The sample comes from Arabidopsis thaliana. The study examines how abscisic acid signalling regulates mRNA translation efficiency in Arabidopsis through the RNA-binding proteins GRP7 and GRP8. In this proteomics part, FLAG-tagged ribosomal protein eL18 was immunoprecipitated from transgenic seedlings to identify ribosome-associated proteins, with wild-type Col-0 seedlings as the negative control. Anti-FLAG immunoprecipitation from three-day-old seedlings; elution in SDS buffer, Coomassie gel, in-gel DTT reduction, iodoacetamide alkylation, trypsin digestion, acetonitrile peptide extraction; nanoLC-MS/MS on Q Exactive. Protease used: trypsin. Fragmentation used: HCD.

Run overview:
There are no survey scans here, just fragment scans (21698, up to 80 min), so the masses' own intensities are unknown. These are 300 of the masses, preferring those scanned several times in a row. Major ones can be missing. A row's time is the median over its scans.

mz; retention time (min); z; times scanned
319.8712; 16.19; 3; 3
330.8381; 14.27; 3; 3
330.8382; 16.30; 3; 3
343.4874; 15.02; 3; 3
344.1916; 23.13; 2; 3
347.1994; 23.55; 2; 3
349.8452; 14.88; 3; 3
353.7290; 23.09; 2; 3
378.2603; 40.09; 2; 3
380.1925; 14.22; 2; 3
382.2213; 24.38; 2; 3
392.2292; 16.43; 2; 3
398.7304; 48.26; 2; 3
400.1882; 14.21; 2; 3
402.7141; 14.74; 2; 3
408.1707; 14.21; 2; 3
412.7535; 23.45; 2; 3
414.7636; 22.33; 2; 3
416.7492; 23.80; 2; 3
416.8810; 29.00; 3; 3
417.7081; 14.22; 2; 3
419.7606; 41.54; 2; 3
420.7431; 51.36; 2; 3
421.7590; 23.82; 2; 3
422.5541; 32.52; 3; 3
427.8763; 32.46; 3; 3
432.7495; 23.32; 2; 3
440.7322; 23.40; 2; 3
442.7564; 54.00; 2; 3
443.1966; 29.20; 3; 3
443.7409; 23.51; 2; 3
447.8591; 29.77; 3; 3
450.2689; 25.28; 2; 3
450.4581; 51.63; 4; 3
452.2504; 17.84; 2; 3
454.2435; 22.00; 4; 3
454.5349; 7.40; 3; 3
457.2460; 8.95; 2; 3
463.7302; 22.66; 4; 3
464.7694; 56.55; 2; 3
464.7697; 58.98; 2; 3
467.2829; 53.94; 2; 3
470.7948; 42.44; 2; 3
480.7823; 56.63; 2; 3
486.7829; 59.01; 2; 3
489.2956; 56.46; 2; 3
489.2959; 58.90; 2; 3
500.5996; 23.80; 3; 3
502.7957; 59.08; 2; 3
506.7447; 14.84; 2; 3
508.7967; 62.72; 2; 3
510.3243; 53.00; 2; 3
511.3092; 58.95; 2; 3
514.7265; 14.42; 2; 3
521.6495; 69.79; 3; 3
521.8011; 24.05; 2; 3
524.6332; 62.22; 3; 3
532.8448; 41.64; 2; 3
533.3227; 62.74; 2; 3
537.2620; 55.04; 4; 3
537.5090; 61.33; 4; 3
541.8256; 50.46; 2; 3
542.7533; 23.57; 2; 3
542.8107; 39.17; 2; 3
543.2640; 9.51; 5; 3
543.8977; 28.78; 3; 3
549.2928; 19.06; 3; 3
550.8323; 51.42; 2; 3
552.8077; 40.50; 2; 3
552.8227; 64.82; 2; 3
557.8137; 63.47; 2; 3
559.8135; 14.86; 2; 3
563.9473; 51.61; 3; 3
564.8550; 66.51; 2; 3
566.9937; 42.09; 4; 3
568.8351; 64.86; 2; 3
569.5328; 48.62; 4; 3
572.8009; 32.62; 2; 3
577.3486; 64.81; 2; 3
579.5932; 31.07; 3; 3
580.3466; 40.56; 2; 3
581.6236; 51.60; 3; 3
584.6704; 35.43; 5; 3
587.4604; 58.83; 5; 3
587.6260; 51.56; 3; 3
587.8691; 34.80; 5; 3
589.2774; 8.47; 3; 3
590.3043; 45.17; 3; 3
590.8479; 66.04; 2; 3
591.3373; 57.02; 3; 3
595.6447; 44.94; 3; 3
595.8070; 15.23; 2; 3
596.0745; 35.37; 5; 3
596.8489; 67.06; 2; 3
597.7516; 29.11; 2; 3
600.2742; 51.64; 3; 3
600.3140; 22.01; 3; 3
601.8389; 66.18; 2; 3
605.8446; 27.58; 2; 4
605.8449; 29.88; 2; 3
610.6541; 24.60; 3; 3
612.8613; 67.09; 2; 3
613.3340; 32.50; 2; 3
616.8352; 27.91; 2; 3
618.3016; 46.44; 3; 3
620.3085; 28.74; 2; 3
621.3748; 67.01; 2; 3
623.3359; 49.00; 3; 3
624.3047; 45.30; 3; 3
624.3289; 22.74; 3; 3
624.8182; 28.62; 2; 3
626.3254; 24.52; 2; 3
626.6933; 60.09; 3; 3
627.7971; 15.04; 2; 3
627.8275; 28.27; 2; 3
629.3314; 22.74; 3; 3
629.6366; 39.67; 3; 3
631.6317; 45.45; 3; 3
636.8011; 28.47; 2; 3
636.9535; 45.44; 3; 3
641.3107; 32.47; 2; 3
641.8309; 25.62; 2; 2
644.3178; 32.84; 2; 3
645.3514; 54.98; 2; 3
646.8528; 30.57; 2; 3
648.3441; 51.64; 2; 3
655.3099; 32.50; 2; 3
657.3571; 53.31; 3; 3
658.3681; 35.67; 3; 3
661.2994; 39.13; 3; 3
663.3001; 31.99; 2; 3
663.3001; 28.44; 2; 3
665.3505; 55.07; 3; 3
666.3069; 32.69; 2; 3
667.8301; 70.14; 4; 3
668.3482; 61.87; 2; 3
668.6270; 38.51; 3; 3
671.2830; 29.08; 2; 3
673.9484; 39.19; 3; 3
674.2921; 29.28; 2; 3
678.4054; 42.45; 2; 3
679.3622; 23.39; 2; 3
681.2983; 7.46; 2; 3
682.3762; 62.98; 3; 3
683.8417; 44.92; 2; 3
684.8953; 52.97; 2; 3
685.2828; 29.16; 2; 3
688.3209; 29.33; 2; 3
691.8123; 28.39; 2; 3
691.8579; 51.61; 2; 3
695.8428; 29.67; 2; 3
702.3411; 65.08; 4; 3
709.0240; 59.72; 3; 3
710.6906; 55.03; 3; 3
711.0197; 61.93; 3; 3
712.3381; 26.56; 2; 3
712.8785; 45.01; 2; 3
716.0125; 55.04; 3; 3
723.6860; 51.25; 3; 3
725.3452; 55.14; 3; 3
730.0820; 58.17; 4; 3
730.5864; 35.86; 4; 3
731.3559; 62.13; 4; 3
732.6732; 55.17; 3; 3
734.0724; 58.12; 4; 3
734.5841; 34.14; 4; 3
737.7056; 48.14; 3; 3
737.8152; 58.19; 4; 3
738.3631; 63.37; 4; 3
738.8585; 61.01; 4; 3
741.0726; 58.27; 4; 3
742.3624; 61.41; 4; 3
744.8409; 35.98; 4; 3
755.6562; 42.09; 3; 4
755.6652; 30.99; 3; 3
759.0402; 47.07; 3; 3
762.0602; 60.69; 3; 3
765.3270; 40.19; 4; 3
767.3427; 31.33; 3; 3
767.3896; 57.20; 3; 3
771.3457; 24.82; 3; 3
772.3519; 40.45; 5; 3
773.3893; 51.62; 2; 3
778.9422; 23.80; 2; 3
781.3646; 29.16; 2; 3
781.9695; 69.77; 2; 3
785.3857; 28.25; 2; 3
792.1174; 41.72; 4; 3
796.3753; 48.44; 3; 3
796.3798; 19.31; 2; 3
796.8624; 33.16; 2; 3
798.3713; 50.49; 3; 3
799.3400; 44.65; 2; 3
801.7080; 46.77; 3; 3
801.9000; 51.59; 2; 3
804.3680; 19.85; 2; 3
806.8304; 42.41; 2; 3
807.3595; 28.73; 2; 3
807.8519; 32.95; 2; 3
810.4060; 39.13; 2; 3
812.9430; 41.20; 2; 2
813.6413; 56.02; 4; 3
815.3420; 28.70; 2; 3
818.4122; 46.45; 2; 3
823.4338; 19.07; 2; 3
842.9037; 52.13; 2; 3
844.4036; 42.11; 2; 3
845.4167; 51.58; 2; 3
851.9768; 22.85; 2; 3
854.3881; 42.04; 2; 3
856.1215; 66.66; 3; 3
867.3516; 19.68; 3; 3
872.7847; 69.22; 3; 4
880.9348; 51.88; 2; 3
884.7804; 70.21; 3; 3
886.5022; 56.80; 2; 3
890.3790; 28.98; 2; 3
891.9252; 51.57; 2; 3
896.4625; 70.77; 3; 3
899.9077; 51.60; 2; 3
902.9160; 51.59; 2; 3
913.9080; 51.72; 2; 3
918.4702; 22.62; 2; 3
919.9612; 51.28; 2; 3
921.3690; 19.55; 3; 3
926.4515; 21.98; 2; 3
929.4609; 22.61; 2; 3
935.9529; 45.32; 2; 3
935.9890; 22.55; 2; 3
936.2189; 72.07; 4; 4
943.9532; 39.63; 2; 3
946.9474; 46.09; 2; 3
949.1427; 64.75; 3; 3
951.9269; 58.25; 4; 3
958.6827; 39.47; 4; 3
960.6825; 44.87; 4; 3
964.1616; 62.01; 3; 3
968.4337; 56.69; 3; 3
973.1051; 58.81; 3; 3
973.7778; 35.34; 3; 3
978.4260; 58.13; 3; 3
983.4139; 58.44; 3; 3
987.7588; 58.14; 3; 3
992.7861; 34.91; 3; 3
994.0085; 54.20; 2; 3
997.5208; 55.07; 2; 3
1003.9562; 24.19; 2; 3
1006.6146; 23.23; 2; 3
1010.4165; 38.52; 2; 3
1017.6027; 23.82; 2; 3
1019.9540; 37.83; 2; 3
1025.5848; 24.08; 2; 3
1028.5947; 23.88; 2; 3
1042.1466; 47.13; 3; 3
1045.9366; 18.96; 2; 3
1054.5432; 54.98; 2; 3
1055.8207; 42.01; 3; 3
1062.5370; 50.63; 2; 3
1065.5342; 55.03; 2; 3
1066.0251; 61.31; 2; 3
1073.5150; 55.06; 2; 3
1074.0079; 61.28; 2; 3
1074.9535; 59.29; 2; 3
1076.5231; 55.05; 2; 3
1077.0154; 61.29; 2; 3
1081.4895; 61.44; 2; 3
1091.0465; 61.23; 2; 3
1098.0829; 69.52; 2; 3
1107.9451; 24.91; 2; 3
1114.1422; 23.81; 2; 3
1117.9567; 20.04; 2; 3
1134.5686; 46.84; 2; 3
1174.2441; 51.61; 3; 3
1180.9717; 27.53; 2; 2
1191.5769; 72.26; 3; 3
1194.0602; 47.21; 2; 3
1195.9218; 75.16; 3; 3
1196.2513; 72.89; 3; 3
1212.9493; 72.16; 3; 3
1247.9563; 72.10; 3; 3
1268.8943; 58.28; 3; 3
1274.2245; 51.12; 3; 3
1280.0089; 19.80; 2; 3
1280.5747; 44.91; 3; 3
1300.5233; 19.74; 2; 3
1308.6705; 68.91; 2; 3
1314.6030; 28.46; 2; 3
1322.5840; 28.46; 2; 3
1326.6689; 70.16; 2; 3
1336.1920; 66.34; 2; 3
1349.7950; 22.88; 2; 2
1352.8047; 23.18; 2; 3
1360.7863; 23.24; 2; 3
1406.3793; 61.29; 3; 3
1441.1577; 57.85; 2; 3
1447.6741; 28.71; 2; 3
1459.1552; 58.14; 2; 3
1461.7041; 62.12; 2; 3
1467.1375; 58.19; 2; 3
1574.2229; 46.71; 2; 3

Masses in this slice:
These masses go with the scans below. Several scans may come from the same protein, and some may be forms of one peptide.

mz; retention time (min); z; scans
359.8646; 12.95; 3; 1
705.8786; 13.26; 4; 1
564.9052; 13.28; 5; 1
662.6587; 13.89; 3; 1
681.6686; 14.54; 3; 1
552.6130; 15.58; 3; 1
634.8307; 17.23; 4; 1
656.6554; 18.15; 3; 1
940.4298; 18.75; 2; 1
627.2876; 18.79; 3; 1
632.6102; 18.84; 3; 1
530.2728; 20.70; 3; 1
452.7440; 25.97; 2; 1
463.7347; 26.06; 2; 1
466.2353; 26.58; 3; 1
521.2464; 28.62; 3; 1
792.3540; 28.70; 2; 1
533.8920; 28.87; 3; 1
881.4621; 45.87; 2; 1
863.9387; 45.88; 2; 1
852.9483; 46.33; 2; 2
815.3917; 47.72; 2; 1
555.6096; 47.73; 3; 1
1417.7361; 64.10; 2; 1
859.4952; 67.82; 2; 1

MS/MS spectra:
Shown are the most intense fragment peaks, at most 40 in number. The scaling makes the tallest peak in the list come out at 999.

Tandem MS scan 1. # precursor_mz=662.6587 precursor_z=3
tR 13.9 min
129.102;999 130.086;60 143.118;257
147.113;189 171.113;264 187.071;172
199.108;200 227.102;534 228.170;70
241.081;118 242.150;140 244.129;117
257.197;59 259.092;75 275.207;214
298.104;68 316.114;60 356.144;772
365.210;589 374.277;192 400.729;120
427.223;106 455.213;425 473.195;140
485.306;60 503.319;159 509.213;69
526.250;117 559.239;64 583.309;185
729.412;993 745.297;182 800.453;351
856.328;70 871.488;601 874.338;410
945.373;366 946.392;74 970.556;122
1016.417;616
Assignment: KDGEEGEEAAVAAPEEVKK [almost certain, 99%]
Peaks accounted for: 129.102 is y1-H2O, 729.412 is y6, 356.144 is internal-PEE, 1016.417 is b10, 871.488 is y8, 365.210 is y6²⁺, 227.102 is b2-NH3, 455.213 is internal-PEEV, 874.338 is b8, 945.373 is b9, 800.453 is y7, 171.113 is internal-AV, 143.118 is internal-AV-CO, 275.207 is y2, 374.277 is y3, 147.113 is y1, 583.309 is internal-PEEVK, 745.297 is b7, 187.071 is internal-GE, 503.319 is y4, 242.150 is internal-AAV, 473.195 is b9²⁺, 970.556 is y9, 400.729 is y7²⁺, 241.081 is internal-EE-H2O, 244.129 is b2, 259.092 is internal-EE, 228.170 is internal-VK, 856.328 is b8-H2O, 298.104 is internal-GEE-H2O, 559.239 is b5, 316.114 is internal-GEE, 485.306 is y4-H2O, 130.086 is y1-NH3, 257.197 is y2-H2O

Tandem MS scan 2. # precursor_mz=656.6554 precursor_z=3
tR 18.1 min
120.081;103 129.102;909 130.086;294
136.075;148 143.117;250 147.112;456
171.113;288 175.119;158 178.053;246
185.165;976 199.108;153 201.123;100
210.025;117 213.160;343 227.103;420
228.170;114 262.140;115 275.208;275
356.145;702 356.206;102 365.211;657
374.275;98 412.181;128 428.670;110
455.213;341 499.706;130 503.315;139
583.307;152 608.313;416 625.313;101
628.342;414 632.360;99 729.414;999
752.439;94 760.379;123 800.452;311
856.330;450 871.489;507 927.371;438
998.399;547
Assignment: KDGE[-18.0106]EGEEAAVAAPEEVKK [less likely, 30%]; or KD[-18.0106]GEEGEEAAVAAPEEVKK [less likely, 25%]; or KDGEE[-18.0106]GEEAAVAAPEEVKK [less likely, 10%]; or KDGEEGE[-18.0106]EAAVAAPEEVKK [less likely, 10%]
The site of the modification is ambiguous.
Peaks accounted for, assuming the first: 729.414 is y6, 129.102 is y1-H2O, 356.145 is internal-PEE, 365.211 is y6²⁺, 998.399 is b10, 871.489 is y8, 147.112 is y1, 856.330 is b8, 927.371 is b9, 227.103 is b2-NH3, 455.213 is internal-PEEV, 800.452 is y7, 130.086 is y1-NH3, 171.113 is internal-AV, 275.208 is y2, 143.117 is internal-AV-CO, 583.307 is internal-PEEVK, 503.315 is y4, 499.706 is b10²⁺, 412.181 is b4, 228.170 is internal-VK, 428.670 is b8²⁺, 356.206 is y6-H2O²⁺, 632.360 is y5, 374.275 is y3

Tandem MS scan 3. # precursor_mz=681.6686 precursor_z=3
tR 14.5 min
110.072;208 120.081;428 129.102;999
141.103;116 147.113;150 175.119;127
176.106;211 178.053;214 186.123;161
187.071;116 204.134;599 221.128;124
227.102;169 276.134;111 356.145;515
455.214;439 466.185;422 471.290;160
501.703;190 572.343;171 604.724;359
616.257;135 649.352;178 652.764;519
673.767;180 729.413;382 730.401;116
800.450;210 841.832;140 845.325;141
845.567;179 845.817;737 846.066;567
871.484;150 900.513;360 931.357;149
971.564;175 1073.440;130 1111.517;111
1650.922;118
Assignment: unassigned

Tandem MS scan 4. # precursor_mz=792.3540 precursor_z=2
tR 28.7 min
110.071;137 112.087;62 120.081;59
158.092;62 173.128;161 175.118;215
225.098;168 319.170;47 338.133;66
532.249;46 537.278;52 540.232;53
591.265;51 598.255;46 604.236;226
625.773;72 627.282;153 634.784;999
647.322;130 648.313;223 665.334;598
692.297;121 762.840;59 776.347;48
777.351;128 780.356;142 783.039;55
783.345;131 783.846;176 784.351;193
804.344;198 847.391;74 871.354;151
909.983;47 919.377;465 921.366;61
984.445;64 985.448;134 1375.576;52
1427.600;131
Assignment: SLDSHIEDQFASGR with a sodium ion in place of a proton (+21.982 Da); the site is not settled [highly likely, 90%]
Peaks accounted for: 634.784 is y11²⁺, 665.334 is y6, 919.377 is b8, 648.313 is y6-NH3, 175.118 is y1, 804.344 is b7, 784.351 is p-NH3²⁺+i, 783.846 is p-NH3²⁺, 225.098 is internal-SH, 173.128 is a2, 780.356 is y7, 110.071 is immonium H, 783.345 is p-H2O²⁺, 647.322 is y6-H2O, 692.297 is y12²⁺, 625.773 is y11-H2O²⁺, 112.087 is immonium R-NH3, 158.092 is y1-NH3, 120.081 is immonium F, 540.232 is b5, 537.278 is y5, 591.265 is y10²⁺, 319.170 is y3

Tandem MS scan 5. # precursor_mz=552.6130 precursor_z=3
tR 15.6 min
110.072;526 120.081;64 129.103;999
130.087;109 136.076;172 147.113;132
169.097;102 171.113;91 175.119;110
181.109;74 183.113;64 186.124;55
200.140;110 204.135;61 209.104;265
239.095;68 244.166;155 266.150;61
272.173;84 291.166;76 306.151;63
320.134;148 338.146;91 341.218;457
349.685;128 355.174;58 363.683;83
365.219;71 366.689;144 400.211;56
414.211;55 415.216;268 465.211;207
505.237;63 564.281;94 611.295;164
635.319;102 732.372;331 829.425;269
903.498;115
Assignment: HAEKYPTPPAVC[+71.0371]SGK [highly likely, 90%]
Peaks accounted for: 129.103 is y1-H2O, 110.072 is immonium H, 732.372 is y7, 829.425 is y8, 415.216 is y8²⁺, 209.104 is b2, 465.211 is y4, 136.076 is immonium Y, 611.295 is b5-H2O, 320.134 is b3-H2O, 366.689 is y7²⁺, 147.113 is y1, 130.087 is y1-NH3, 169.097 is internal-PA, 635.319 is y6, 564.281 is y5, 171.113 is internal-AV, 338.146 is b3, 363.683 is b6²⁺, 291.166 is y3, 181.109 is a2, 365.219 is internal-PPAV, 306.151 is b5-H2O²⁺, 204.135 is y2, 266.150 is internal-PPA, 414.211 is b7²⁺, 186.124 is y2-H2O

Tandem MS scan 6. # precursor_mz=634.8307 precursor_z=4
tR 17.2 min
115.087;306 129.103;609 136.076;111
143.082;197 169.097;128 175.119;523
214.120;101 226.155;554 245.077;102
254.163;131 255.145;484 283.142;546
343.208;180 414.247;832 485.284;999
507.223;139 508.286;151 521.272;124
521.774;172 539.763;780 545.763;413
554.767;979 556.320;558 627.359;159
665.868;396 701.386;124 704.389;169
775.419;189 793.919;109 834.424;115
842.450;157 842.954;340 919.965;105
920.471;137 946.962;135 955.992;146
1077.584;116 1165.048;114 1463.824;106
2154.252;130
Assignment: EDTPKPGQPGQAPRPAGPGAAAAAAPR [almost certain, 99%]
Peaks accounted for: 485.284 is y5, 414.247 is y4, 556.320 is y6, 226.155 is internal-PK, 283.142 is internal-PGQ, 175.119 is y1, 255.145 is y2-NH3, 665.868 is y15²⁺, 115.087 is internal-AA-CO, 143.082 is internal-AA, 343.208 is y3, 627.359 is y7, 842.450 is y19²⁺, 508.286 is internal-PKPGQ, 920.471 is b19²⁺+i, 946.962 is b20-NH3²⁺, 254.163 is y2-H2O, 169.097 is internal-AP, 701.386 is y16²⁺, 1077.584 is y13, 834.424 is b17-NH3²⁺, 793.919 is y18²⁺, 919.965 is b19²⁺, 245.077 is b2, 214.120 is internal-AAA

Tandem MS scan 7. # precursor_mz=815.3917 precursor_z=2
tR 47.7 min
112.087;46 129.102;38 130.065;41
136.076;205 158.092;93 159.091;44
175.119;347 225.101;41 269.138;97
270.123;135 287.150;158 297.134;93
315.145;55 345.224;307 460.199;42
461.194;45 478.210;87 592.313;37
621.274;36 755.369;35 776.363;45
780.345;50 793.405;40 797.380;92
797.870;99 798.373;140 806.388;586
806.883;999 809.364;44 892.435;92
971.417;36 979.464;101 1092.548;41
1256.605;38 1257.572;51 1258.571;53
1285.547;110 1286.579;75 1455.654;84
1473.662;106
Assignment: no confident match

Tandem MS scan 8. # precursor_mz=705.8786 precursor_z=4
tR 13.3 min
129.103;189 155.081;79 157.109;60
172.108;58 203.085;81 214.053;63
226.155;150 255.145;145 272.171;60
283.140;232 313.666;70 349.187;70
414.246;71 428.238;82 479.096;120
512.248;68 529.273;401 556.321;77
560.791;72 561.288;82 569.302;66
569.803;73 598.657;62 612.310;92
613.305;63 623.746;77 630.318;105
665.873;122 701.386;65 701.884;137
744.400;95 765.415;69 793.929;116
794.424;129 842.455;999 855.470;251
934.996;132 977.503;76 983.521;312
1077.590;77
Against scan 6, this peptide measures about 284.19 Da heavier. Recurring here: scan 6's y6, y13, y15²⁺, y16²⁺, y18²⁺ and y19²⁺. Shifted by that mass: scan 6's b2 to 529.273 (b4 here).
Assignment: RKEDTPKPGQPGQAPRPAGPGAAAAAAPR [almost certain, 99%]
Peaks accounted for: 842.455 is y19²⁺, 529.273 is b4, 983.521 is y22²⁺, 855.470 is b7, 283.140 is internal-PGQ, 226.155 is internal-PK, 255.145 is y2-NH3, 934.996 is y21²⁺, 794.424 is b15²⁺, 665.873 is y15²⁺, 793.929 is y18²⁺, 630.318 is b5, 612.310 is b5-H2O, 428.238 is b7²⁺, 561.288 is b10-NH3²⁺+i, 155.081 is internal-PG, 556.321 is y6, 1077.590 is y13, 569.803 is b10²⁺+i, 560.791 is b10-NH3²⁺, 414.246 is b3, 765.415 is y17²⁺, 512.248 is b4-NH3, 569.302 is b10²⁺, 701.386 is y16²⁺, 272.171 is y2, 157.109 is y1-H2O, 172.108 is y3²⁺

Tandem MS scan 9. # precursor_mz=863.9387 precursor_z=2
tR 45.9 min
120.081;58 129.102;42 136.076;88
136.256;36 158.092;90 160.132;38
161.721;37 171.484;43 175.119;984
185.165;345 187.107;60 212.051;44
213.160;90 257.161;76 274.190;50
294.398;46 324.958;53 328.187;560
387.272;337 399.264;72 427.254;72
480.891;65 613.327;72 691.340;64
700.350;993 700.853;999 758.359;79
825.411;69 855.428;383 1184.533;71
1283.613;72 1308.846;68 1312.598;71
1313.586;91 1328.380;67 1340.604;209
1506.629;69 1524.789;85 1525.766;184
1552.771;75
Assignment: VLDVVYNASNNELVR, carrying a sodium ion in place of a proton (+21.982 Da) at an undetermined site [about even, 40%]
Peaks accounted for: 700.853 is y12²⁺+i, 700.350 is y12²⁺, 175.119 is y1, 328.187 is b3, 855.428 is p-NH3²⁺, 185.165 is a2, 387.272 is y3, 1340.604 is b12, 158.092 is y1-NH3, 213.160 is b2, 136.076 is immonium Y, 257.161 is y2-NH3, 1552.771 is b14, 1283.613 is y11-NH3, 427.254 is b4, 1184.533 is y10-NH3, 691.340 is y12-H2O²⁺, 274.190 is y2

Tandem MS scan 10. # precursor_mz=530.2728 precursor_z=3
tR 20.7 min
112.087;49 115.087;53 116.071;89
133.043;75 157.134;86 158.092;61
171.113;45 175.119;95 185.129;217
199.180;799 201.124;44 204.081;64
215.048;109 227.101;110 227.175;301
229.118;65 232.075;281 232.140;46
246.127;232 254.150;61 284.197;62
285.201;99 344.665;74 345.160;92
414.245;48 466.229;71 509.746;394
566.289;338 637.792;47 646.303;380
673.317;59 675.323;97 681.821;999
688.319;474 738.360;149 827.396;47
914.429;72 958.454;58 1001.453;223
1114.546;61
Assignment: LLAC[+57.0215]ISSRPGQC[+71.0371]GR [more likely than not, 70%]
Peaks accounted for: 681.821 is y12²⁺, 199.180 is a2, 688.319 is y6, 509.746 is y9²⁺, 646.303 is y11²⁺, 566.289 is y10²⁺, 227.175 is b2, 232.075 is internal-AC[+57.0215], 1001.453 is y9-NH3, 185.129 is internal-LA, 738.360 is y13²⁺, 175.119 is y1, 345.160 is internal-LAC[+57.0215], 157.134 is internal-LA-CO, 133.043 is immonium C(cam), 344.665 is y6²⁺, 914.429 is y8-NH3, 466.229 is y8²⁺, 204.081 is internal-AC[+57.0215]-CO, 158.092 is y1-NH3, 1114.546 is y10-NH3, 112.087 is immonium R-NH3, 637.792 is y11-NH3²⁺, 827.396 is y7-NH3, 232.140 is y2, 201.124 is internal-IS

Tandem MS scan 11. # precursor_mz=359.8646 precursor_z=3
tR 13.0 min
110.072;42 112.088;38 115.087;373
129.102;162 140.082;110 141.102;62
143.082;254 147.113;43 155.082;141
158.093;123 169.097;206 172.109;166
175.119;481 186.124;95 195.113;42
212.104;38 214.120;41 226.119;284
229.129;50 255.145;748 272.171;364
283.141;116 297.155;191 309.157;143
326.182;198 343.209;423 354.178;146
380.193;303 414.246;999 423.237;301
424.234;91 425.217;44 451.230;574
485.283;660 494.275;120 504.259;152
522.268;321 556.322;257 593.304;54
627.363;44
Against scan 6, this peptide measures about 1458.72 Da lighter. Shared peaks include that scan's y1, y3, y4, y5, y6 and y7.
Assignment: PAGPGAAAAAAPR [almost certain, 99%]
Peaks accounted for: 414.246 is y4, 255.145 is y2-NH3, 485.283 is y5, 451.230 is b6, 175.119 is y1, 343.209 is y3, 115.087 is internal-AA-CO, 272.171 is y2, 522.268 is b7, 380.193 is b5, 423.237 is a6, 226.119 is b3, 556.322 is y6, 143.082 is internal-AA, 169.097 is b2, 326.182 is y3-NH3, 297.155 is internal-PGAA, 172.109 is y3²⁺, 504.259 is b7-H2O, 155.082 is internal-GP, 158.093 is y1-NH3, 494.275 is a7, 283.141 is internal-AGPG, 141.102 is a2, 593.304 is b8, 627.363 is y7, 214.120 is internal-AAA, 112.088 is immonium R-NH3, 212.104 is internal-GPG

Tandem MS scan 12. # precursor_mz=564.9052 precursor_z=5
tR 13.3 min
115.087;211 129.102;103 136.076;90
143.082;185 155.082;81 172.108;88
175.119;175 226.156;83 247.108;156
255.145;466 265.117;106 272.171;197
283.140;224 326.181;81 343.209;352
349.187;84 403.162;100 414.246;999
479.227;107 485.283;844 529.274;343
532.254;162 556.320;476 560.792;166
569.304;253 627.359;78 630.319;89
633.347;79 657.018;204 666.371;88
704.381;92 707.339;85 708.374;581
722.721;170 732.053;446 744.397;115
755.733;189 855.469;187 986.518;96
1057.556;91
Same neutral mass as scan 8, in a different charge state and at about the same time. Shared peaks include that scan's b3, b4, b5, b7, b10²⁺, y2, y3²⁺ and y6.
Assignment: RKEDTPKPGQPGQAPRPAGPGAAAAAAPR [highly likely, 90%]
Peaks accounted for: 414.246 is b3, 485.283 is y5, 708.374 is b21³⁺, 556.320 is y6, 255.145 is y2-NH3, 732.053 is b22³⁺, 343.209 is y3, 529.274 is b4, 569.304 is b10²⁺, 283.140 is internal-PGQ, 115.087 is internal-AA-CO, 657.018 is b19³⁺, 272.171 is y2, 755.733 is b23³⁺, 855.469 is b7, 143.082 is internal-AA, 175.119 is y1, 560.792 is b10-NH3²⁺, 630.319 is b5, 172.108 is y3²⁺, 226.156 is internal-PK, 155.082 is internal-PG, 326.181 is y3-NH3, 627.359 is y7

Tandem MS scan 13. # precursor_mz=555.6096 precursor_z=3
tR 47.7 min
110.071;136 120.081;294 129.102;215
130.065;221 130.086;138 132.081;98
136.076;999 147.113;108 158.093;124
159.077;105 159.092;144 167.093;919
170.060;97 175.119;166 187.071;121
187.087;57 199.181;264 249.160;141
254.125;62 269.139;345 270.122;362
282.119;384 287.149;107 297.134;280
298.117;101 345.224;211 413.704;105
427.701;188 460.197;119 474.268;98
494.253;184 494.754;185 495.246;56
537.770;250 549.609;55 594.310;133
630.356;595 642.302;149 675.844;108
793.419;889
Assignment: QWYLSH[+57.0215]YGVELGR [highly likely, 90%]
Peaks accounted for: 136.076 is immonium Y, 793.419 is y7, 630.356 is y6, 282.119 is internal-SH[+57.0215], 297.134 is b2-H2O, 537.770 is y9²⁺, 345.224 is y3, 427.701 is b6-H2O²⁺, 494.754 is y8²⁺+i, 494.253 is y8²⁺, 175.119 is y1, 159.092 is immonium W, 110.071 is immonium H, 594.310 is y10²⁺, 158.093 is y1-NH3, 460.197 is b3-H2O, 675.844 is y11²⁺, 287.149 is a2, 298.117 is b2-NH3, 474.268 is y4, 254.125 is internal-SH[+57.0215]-CO, 549.609 is p-H2O³⁺

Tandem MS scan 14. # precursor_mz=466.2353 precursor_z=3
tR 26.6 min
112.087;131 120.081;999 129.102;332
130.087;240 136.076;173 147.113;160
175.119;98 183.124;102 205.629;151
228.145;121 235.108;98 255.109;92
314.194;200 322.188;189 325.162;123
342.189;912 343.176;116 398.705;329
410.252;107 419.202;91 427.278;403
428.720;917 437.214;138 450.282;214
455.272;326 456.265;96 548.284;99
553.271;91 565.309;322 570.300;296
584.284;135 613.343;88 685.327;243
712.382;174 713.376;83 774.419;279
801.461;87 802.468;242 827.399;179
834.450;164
Assignment: RANLN[+0.9840]DFDRFK [highly likely, 95%]
Peaks accounted for: 120.081 is immonium F, 342.189 is b3, 427.278 is a4, 129.102 is y1-H2O, 455.272 is b4, 565.309 is y4, 570.300 is b5, 685.327 is b6, 130.087 is y1-NH3, 450.282 is y3, 314.194 is a3, 827.399 is y6, 712.382 is y5, 147.113 is y1, 112.087 is immonium R-NH3, 325.162 is b3-NH3, 228.145 is b2, 548.284 is y4-NH3, 553.271 is b5-NH3, 419.202 is internal-FDR

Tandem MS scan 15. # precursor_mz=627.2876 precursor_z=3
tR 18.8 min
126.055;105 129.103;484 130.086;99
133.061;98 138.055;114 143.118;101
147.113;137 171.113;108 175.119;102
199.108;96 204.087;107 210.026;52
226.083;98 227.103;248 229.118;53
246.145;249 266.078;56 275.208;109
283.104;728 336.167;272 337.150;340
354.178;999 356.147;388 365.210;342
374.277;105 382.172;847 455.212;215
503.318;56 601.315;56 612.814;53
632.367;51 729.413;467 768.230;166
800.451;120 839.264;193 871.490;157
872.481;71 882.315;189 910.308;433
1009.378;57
Against scan 1, the neutral mass is about 106.11 Da lighter. The peaks in common include that scan's y1, y2, y3, y4, y6, y6²⁺, y7 and y8. Shifted by that mass: scan 1's b8 to 768.230 (b7 here), b9 to 839.264 (b8 here), b10 to 910.308 (b9 here).
Assignment: DGEEGEEAAVAAPEEVKK with a sodium ion in place of a proton (+21.982 Da); the site is not settled [highly likely, 90%]
Peaks accounted for: 129.103 is y1-H2O, 729.413 is y6, 910.308 is b9, 356.147 is internal-PEE, 365.210 is y6²⁺, 455.212 is internal-PEEV, 839.264 is b8, 882.315 is a9, 768.230 is b7, 871.490 is y8, 147.113 is y1, 800.451 is y7, 275.208 is y2, 374.277 is y3, 130.086 is y1-NH3, 1009.378 is b10, 503.318 is y4, 632.367 is y5

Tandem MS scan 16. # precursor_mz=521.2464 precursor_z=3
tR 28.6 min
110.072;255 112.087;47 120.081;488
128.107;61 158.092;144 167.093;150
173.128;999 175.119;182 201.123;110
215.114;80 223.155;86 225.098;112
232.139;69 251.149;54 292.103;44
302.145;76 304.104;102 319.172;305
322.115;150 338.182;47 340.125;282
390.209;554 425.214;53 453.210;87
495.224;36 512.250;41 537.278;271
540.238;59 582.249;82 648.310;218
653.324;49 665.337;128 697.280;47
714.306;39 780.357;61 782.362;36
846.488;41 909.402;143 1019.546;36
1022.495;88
Against scan 4, this peptide measures about 21.98 Da lighter. Recurring here: scan 4's b5, y1, y3, y5, y6 and y7. Moved by the same mass: that scan's b7 to 782.362.
Assignment: SLDSHIEDQFASGR [almost certain, 99%]
Peaks accounted for: 173.128 is a2, 390.209 is y4, 120.081 is immonium F, 319.172 is y3, 340.125 is internal-DSH, 537.278 is y5, 110.072 is immonium H, 648.310 is y6-NH3, 175.119 is y1, 322.115 is internal-DSH-H2O, 158.092 is y1-NH3, 909.402 is y8, 665.337 is y6, 225.098 is internal-SH, 201.123 is b2, 1022.495 is y9, 453.210 is internal-LDSH, 223.155 is internal-HI-CO, 215.114 is y2-NH3, 302.145 is y3-NH3, 232.139 is y2, 780.357 is y7, 540.238 is b5, 251.149 is internal-HI, 653.324 is b6, 338.182 is internal-SHI, 112.087 is immonium R-NH3, 782.362 is b7

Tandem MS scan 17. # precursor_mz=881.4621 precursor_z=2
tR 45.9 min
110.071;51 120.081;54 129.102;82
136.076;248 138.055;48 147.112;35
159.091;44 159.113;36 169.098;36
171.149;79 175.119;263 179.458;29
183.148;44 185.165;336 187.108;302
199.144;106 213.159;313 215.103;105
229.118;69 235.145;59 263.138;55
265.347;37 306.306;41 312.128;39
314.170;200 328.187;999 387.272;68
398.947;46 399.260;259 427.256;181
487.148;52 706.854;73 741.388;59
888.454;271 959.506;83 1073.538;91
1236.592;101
Assignment: VLDVVYNASNNE[+57.0215]LVR [more likely than not, 70%]
Peaks accounted for: 328.187 is b3, 185.165 is a2, 213.159 is b2, 187.108 is internal-DV-CO, 888.454 is y7, 175.119 is y1, 399.260 is a4, 136.076 is immonium Y, 314.170 is internal-DVV, 427.256 is b4, 199.144 is internal-VV, 215.103 is internal-DV, 1236.592 is y10, 1073.538 is y9, 171.149 is internal-VV-CO, 229.118 is internal-LD, 387.272 is y3, 235.145 is internal-VY-CO, 263.138 is internal-VY

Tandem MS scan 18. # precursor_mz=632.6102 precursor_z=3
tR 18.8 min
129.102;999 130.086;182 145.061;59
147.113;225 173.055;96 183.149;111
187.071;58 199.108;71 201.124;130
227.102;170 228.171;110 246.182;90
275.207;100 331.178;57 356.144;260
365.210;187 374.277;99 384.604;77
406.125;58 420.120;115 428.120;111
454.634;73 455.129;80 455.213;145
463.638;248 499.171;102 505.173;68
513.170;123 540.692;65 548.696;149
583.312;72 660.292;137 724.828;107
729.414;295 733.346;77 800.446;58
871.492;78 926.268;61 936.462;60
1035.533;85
Against scan 15, this peptide measures about 15.97 Da heavier. Recurring here: that scan's y1, y2, y3, y6, y6²⁺, y7 and y8. Moved by the same mass: scan 15's b9 to 926.268.
Assignment: DGEEGEEAAVAAPEEVKK with a calcium ion in place of two protons (+37.947 Da) (unlocalised) [highly likely, 90%]
Peaks accounted for: 129.102 is y1-H2O, 729.414 is y6, 356.144 is internal-PEE, 147.113 is y1, 365.210 is y6²⁺, 130.086 is y1-NH3, 455.213 is internal-PEEV, 724.828 is y14-NH3²⁺, 275.207 is y2, 374.277 is y3, 173.055 is b2, 871.492 is y8, 733.346 is y14²⁺, 583.312 is internal-PEEVK, 926.268 is b9, 145.061 is a2, 800.446 is y7

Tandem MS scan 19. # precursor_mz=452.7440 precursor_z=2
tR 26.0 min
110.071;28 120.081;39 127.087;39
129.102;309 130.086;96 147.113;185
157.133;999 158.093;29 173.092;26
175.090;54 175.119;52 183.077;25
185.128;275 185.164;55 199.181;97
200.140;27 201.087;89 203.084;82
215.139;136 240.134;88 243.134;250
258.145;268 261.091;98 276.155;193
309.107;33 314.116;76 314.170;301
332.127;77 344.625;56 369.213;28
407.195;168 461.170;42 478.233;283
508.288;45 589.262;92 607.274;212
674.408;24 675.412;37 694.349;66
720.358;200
Assignment: ALIEAMEK [almost certain, 99%]
Peaks accounted for: 157.133 is a2, 129.102 is y1-H2O, 314.170 is internal-IEA, 478.233 is y4, 185.128 is b2, 258.145 is y2-H2O, 243.134 is internal-IE, 607.274 is y5, 720.358 is y6, 276.155 is y2, 147.113 is y1, 407.195 is y3, 215.139 is internal-IE-CO, 261.091 is internal-ME, 130.086 is y1-NH3, 589.262 is y5-H2O, 201.087 is internal-EA, 203.084 is internal-AM, 332.127 is internal-EAM, 314.116 is internal-EAM-H2O, 175.090 is internal-AM-CO, 461.170 is internal-EAME, 173.092 is internal-EA-CO, 183.077 is internal-EA-H2O

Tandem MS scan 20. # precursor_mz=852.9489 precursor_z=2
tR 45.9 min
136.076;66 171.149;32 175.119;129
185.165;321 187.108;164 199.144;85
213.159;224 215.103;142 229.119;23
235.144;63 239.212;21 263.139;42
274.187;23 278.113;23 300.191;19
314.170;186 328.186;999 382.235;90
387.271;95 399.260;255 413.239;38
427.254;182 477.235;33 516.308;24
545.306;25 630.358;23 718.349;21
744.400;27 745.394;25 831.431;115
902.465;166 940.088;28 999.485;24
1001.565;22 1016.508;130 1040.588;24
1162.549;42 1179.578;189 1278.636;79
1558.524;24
Assignment: VLDVVYNASNNELVR [almost certain, 99%]
Peaks accounted for: 328.186 is b3, 185.165 is a2, 399.260 is a4, 213.159 is b2, 1179.578 is y10, 314.170 is internal-DVV, 427.254 is b4, 902.465 is y8, 187.108 is internal-DV-CO, 215.103 is internal-DV, 1016.508 is y9, 175.119 is y1, 831.431 is y7, 387.271 is y3, 199.144 is internal-VV, 1278.636 is y11, 136.076 is immonium Y, 235.144 is internal-VY-CO, 263.139 is internal-VY, 1162.549 is y10-NH3, 477.235 is internal-DVVY, 171.149 is internal-VV-CO, 744.400 is y6, 516.308 is y4, 999.485 is y9-NH3, 630.358 is y5, 274.187 is y2, 278.113 is internal-YN, 229.119 is internal-LD, 300.191 is a3

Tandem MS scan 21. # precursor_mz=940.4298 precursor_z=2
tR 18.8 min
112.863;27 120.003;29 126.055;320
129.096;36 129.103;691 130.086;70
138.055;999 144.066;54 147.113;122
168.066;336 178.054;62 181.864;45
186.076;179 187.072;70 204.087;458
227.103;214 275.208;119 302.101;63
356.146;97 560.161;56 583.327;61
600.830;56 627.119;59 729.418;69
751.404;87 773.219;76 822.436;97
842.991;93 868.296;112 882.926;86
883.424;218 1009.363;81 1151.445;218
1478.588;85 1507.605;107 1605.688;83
Assignment: DGEEGEEAAVAAPEEVKK, carrying a sodium ion in place of a proton (+21.982 Da) at an undetermined site [about even, 40%]
Peaks accounted for: 129.103 is y1-H2O, 1151.445 is b12, 147.113 is y1, 275.208 is y2, 882.926 is y17²⁺, 1009.363 is b10, 130.086 is y1-NH3, 729.418 is y6, 302.101 is b3

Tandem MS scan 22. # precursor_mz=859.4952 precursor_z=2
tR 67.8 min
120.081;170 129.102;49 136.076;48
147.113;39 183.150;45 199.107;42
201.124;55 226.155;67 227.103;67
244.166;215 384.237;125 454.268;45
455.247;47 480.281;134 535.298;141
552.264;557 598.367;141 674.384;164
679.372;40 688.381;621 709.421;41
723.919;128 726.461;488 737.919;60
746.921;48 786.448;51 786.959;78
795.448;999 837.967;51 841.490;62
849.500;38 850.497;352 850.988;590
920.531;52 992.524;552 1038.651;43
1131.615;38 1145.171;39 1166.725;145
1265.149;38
Assignment: LSLTDIVIDINRVPK plus a sodium ion in place of a proton (+21.982 Da), site not determined [highly likely, 90%]
Peaks accounted for: 688.381 is b12²⁺, 850.988 is p-NH3²⁺, 552.264 is b5, 992.524 is b9, 726.461 is y6, 850.497 is p-H2O²⁺, 244.166 is y2, 1166.725 is y10, 384.237 is internal-INR, 226.155 is y2-H2O, 841.490 is y7, 737.919 is b13²⁺, 201.124 is b2, 786.448 is b14²⁺, 129.102 is y1-H2O, 679.372 is b12-H2O²⁺, 147.113 is y1

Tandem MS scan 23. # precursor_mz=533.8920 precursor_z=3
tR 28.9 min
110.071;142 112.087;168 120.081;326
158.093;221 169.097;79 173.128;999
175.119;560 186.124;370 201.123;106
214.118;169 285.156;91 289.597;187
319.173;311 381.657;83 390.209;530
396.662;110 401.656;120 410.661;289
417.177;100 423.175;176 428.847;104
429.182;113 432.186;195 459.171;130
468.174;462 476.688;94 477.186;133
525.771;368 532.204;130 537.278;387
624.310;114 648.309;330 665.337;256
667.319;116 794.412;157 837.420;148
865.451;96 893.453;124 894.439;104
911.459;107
Against scan 16, this peptide measures about 37.94 Da heavier. Shared peaks include that scan's b2, y1, y3, y4, y5 and y6.
Assignment: SLDSHIEDQFASGR and a calcium ion in place of two protons (+37.947 Da), position not fixed by the fragments [highly likely, 90%]
Peaks accounted for: 173.128 is a2, 175.119 is y1, 390.209 is y4, 468.174 is b8²⁺, 537.278 is y5, 648.309 is y6-NH3, 120.081 is immonium F, 319.173 is y3, 410.661 is b7²⁺, 665.337 is y6, 158.093 is y1-NH3, 289.597 is b5²⁺, 112.087 is immonium R-NH3, 110.071 is immonium H, 459.171 is b8-H2O²⁺, 532.204 is b9²⁺, 401.656 is b7-H2O²⁺, 201.123 is b2

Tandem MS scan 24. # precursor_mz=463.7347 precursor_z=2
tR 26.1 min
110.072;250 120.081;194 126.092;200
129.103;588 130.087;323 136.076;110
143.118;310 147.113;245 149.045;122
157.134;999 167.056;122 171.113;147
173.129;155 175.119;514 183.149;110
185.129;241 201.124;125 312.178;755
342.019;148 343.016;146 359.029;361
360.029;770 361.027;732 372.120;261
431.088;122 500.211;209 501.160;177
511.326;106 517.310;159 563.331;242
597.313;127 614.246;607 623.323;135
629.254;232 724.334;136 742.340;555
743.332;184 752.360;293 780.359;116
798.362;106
Assignment: ALIEAMEK and a sodium ion in place of a proton (+21.982 Da), position not fixed by the fragments [about even, 40%]
Peaks accounted for: 157.134 is a2, 129.103 is y1-H2O, 742.340 is y6, 130.087 is y1-NH3, 752.360 is a7, 147.113 is y1, 185.129 is b2, 629.254 is y5, 724.334 is y6-H2O, 780.359 is b7

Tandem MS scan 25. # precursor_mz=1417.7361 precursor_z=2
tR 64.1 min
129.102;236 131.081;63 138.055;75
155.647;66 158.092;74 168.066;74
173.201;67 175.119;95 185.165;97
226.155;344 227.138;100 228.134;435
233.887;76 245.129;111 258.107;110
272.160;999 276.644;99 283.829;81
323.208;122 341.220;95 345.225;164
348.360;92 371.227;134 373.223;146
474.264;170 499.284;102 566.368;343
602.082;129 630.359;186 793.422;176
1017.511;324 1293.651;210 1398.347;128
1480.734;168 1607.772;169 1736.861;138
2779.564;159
Against scan 13, this peptide measures about 1169.65 Da heavier. The peaks in common include that scan's y1, y3, y4, y6 and y7.
Assignment: SAIVQVDAAPFKQWYLSHYGVELGR [highly likely, 90%]
Peaks accounted for: 272.160 is b3, 228.134 is internal-VQ, 1017.511 is y9, 1293.651 is y11, 630.359 is y6, 793.422 is y7, 474.264 is y4, 1607.772 is y13, 345.225 is y3, 373.223 is internal-PFK, 371.227 is b4, 245.129 is internal-PF, 258.107 is internal-DAA, 499.284 is b5, 341.220 is internal-IVQ, 175.119 is y1, 158.092 is y1-NH3, 131.081 is a2

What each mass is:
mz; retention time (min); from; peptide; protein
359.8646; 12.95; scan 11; PAGPGAAAAAAPR; RPS26B
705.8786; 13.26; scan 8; RKEDTPKPGQPGQAPRPAGPGAAAAAAPR; RPS26B
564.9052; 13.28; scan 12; RKEDTPKPGQPGQAPRPAGPGAAAAAAPR; RPS26B
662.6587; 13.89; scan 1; KDGEEGEEAAVAAPEEVKK; RPS8A
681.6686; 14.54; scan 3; unassigned; -
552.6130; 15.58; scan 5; HAEKYPTPPAVC[+71.0371]SGK; CAT2
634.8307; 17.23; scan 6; EDTPKPGQPGQAPRPAGPGAAAAAAPR; RPS26B
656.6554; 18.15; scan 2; KDGE[-18.0106]EGEEAAVAAPEEVKK (only a guess); RPS8A, if the peptide is right
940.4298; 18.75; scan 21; DGEEGEEAAVAAPEEVKK and a sodium ion in place of a proton (+21.982 Da), position not fixed by the fragments (only a guess); RPS8A, if the peptide is right
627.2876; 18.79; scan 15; DGEEGEEAAVAAPEEVKK with a sodium ion in place of a proton (+21.982 Da) (unlocalised); RPS8A
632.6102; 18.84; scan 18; DGEEGEEAAVAAPEEVKK and a calcium ion in place of two protons (+37.947 Da), position not fixed by the fragments; RPS8A
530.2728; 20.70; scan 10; LLAC[+57.0215]ISSRPGQC[+71.0371]GR (uncertain); RPS8A, if the peptide is right
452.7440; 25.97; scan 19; ALIEAMEK; RPL14B
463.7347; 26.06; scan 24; ALIEAMEK with a sodium ion in place of a proton (+21.982 Da) (unlocalised) (only a guess); RPL14B, if the peptide is right
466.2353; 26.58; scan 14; RANLN[+0.9840]DFDRFK; RPL14B
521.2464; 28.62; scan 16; SLDSHIEDQFASGR; RPS8A
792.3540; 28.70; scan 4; SLDSHIEDQFASGR plus a sodium ion in place of a proton (+21.982 Da), site not determined; RPS8A
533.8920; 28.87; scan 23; SLDSHIEDQFASGR, carrying a calcium ion in place of two protons (+37.947 Da) at an undetermined site; RPS8A
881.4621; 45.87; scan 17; VLDVVYNASNNE[+57.0215]LVR (uncertain); RPS8A, if the peptide is right
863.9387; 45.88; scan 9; VLDVVYNASNNELVR and a sodium ion in place of a proton (+21.982 Da), position not fixed by the fragments (only a guess); RPS8A, if the peptide is right
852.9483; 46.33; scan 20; VLDVVYNASNNELVR; RPS8A
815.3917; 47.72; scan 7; unassigned; -
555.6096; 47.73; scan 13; QWYLSH[+57.0215]YGVELGR; RPS8A
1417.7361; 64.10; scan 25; SAIVQVDAAPFKQWYLSHYGVELGR; RPS8A
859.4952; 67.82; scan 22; LSLTDIVIDINRVPK, carrying a sodium ion in place of a proton (+21.982 Da) at an undetermined site; RPL14B (or a close relative)

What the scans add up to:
- Scans 1, 4, 13, 15, 16, 18, 20, 23 and 25: 6 peptides of Small ribosomal subunit protein eS8z (RPS8A, Q93VG5). These scans cover residues 79-93, 100-124, 134-152 and 168-181 of its 222 residues. Scans 2, 9, 10, 17 and 21 may belong here too.
- Scans 6, 8, 11 and 12: 3 peptides of Small ribosomal subunit protein eS26z (RPS26B, Q8LPJ7). These scans cover residues 104-132 of its 133 residues.
- Scans 14, 19 and 22: 3 peptides of Large ribosomal subunit protein eL14y (RPL14B, Q9T043). These scans cover residues 53-67, 70-77 and 99-109 of its 134 residues. 1 of the peptides could also come from a close relative. Scan 24 may belong here too.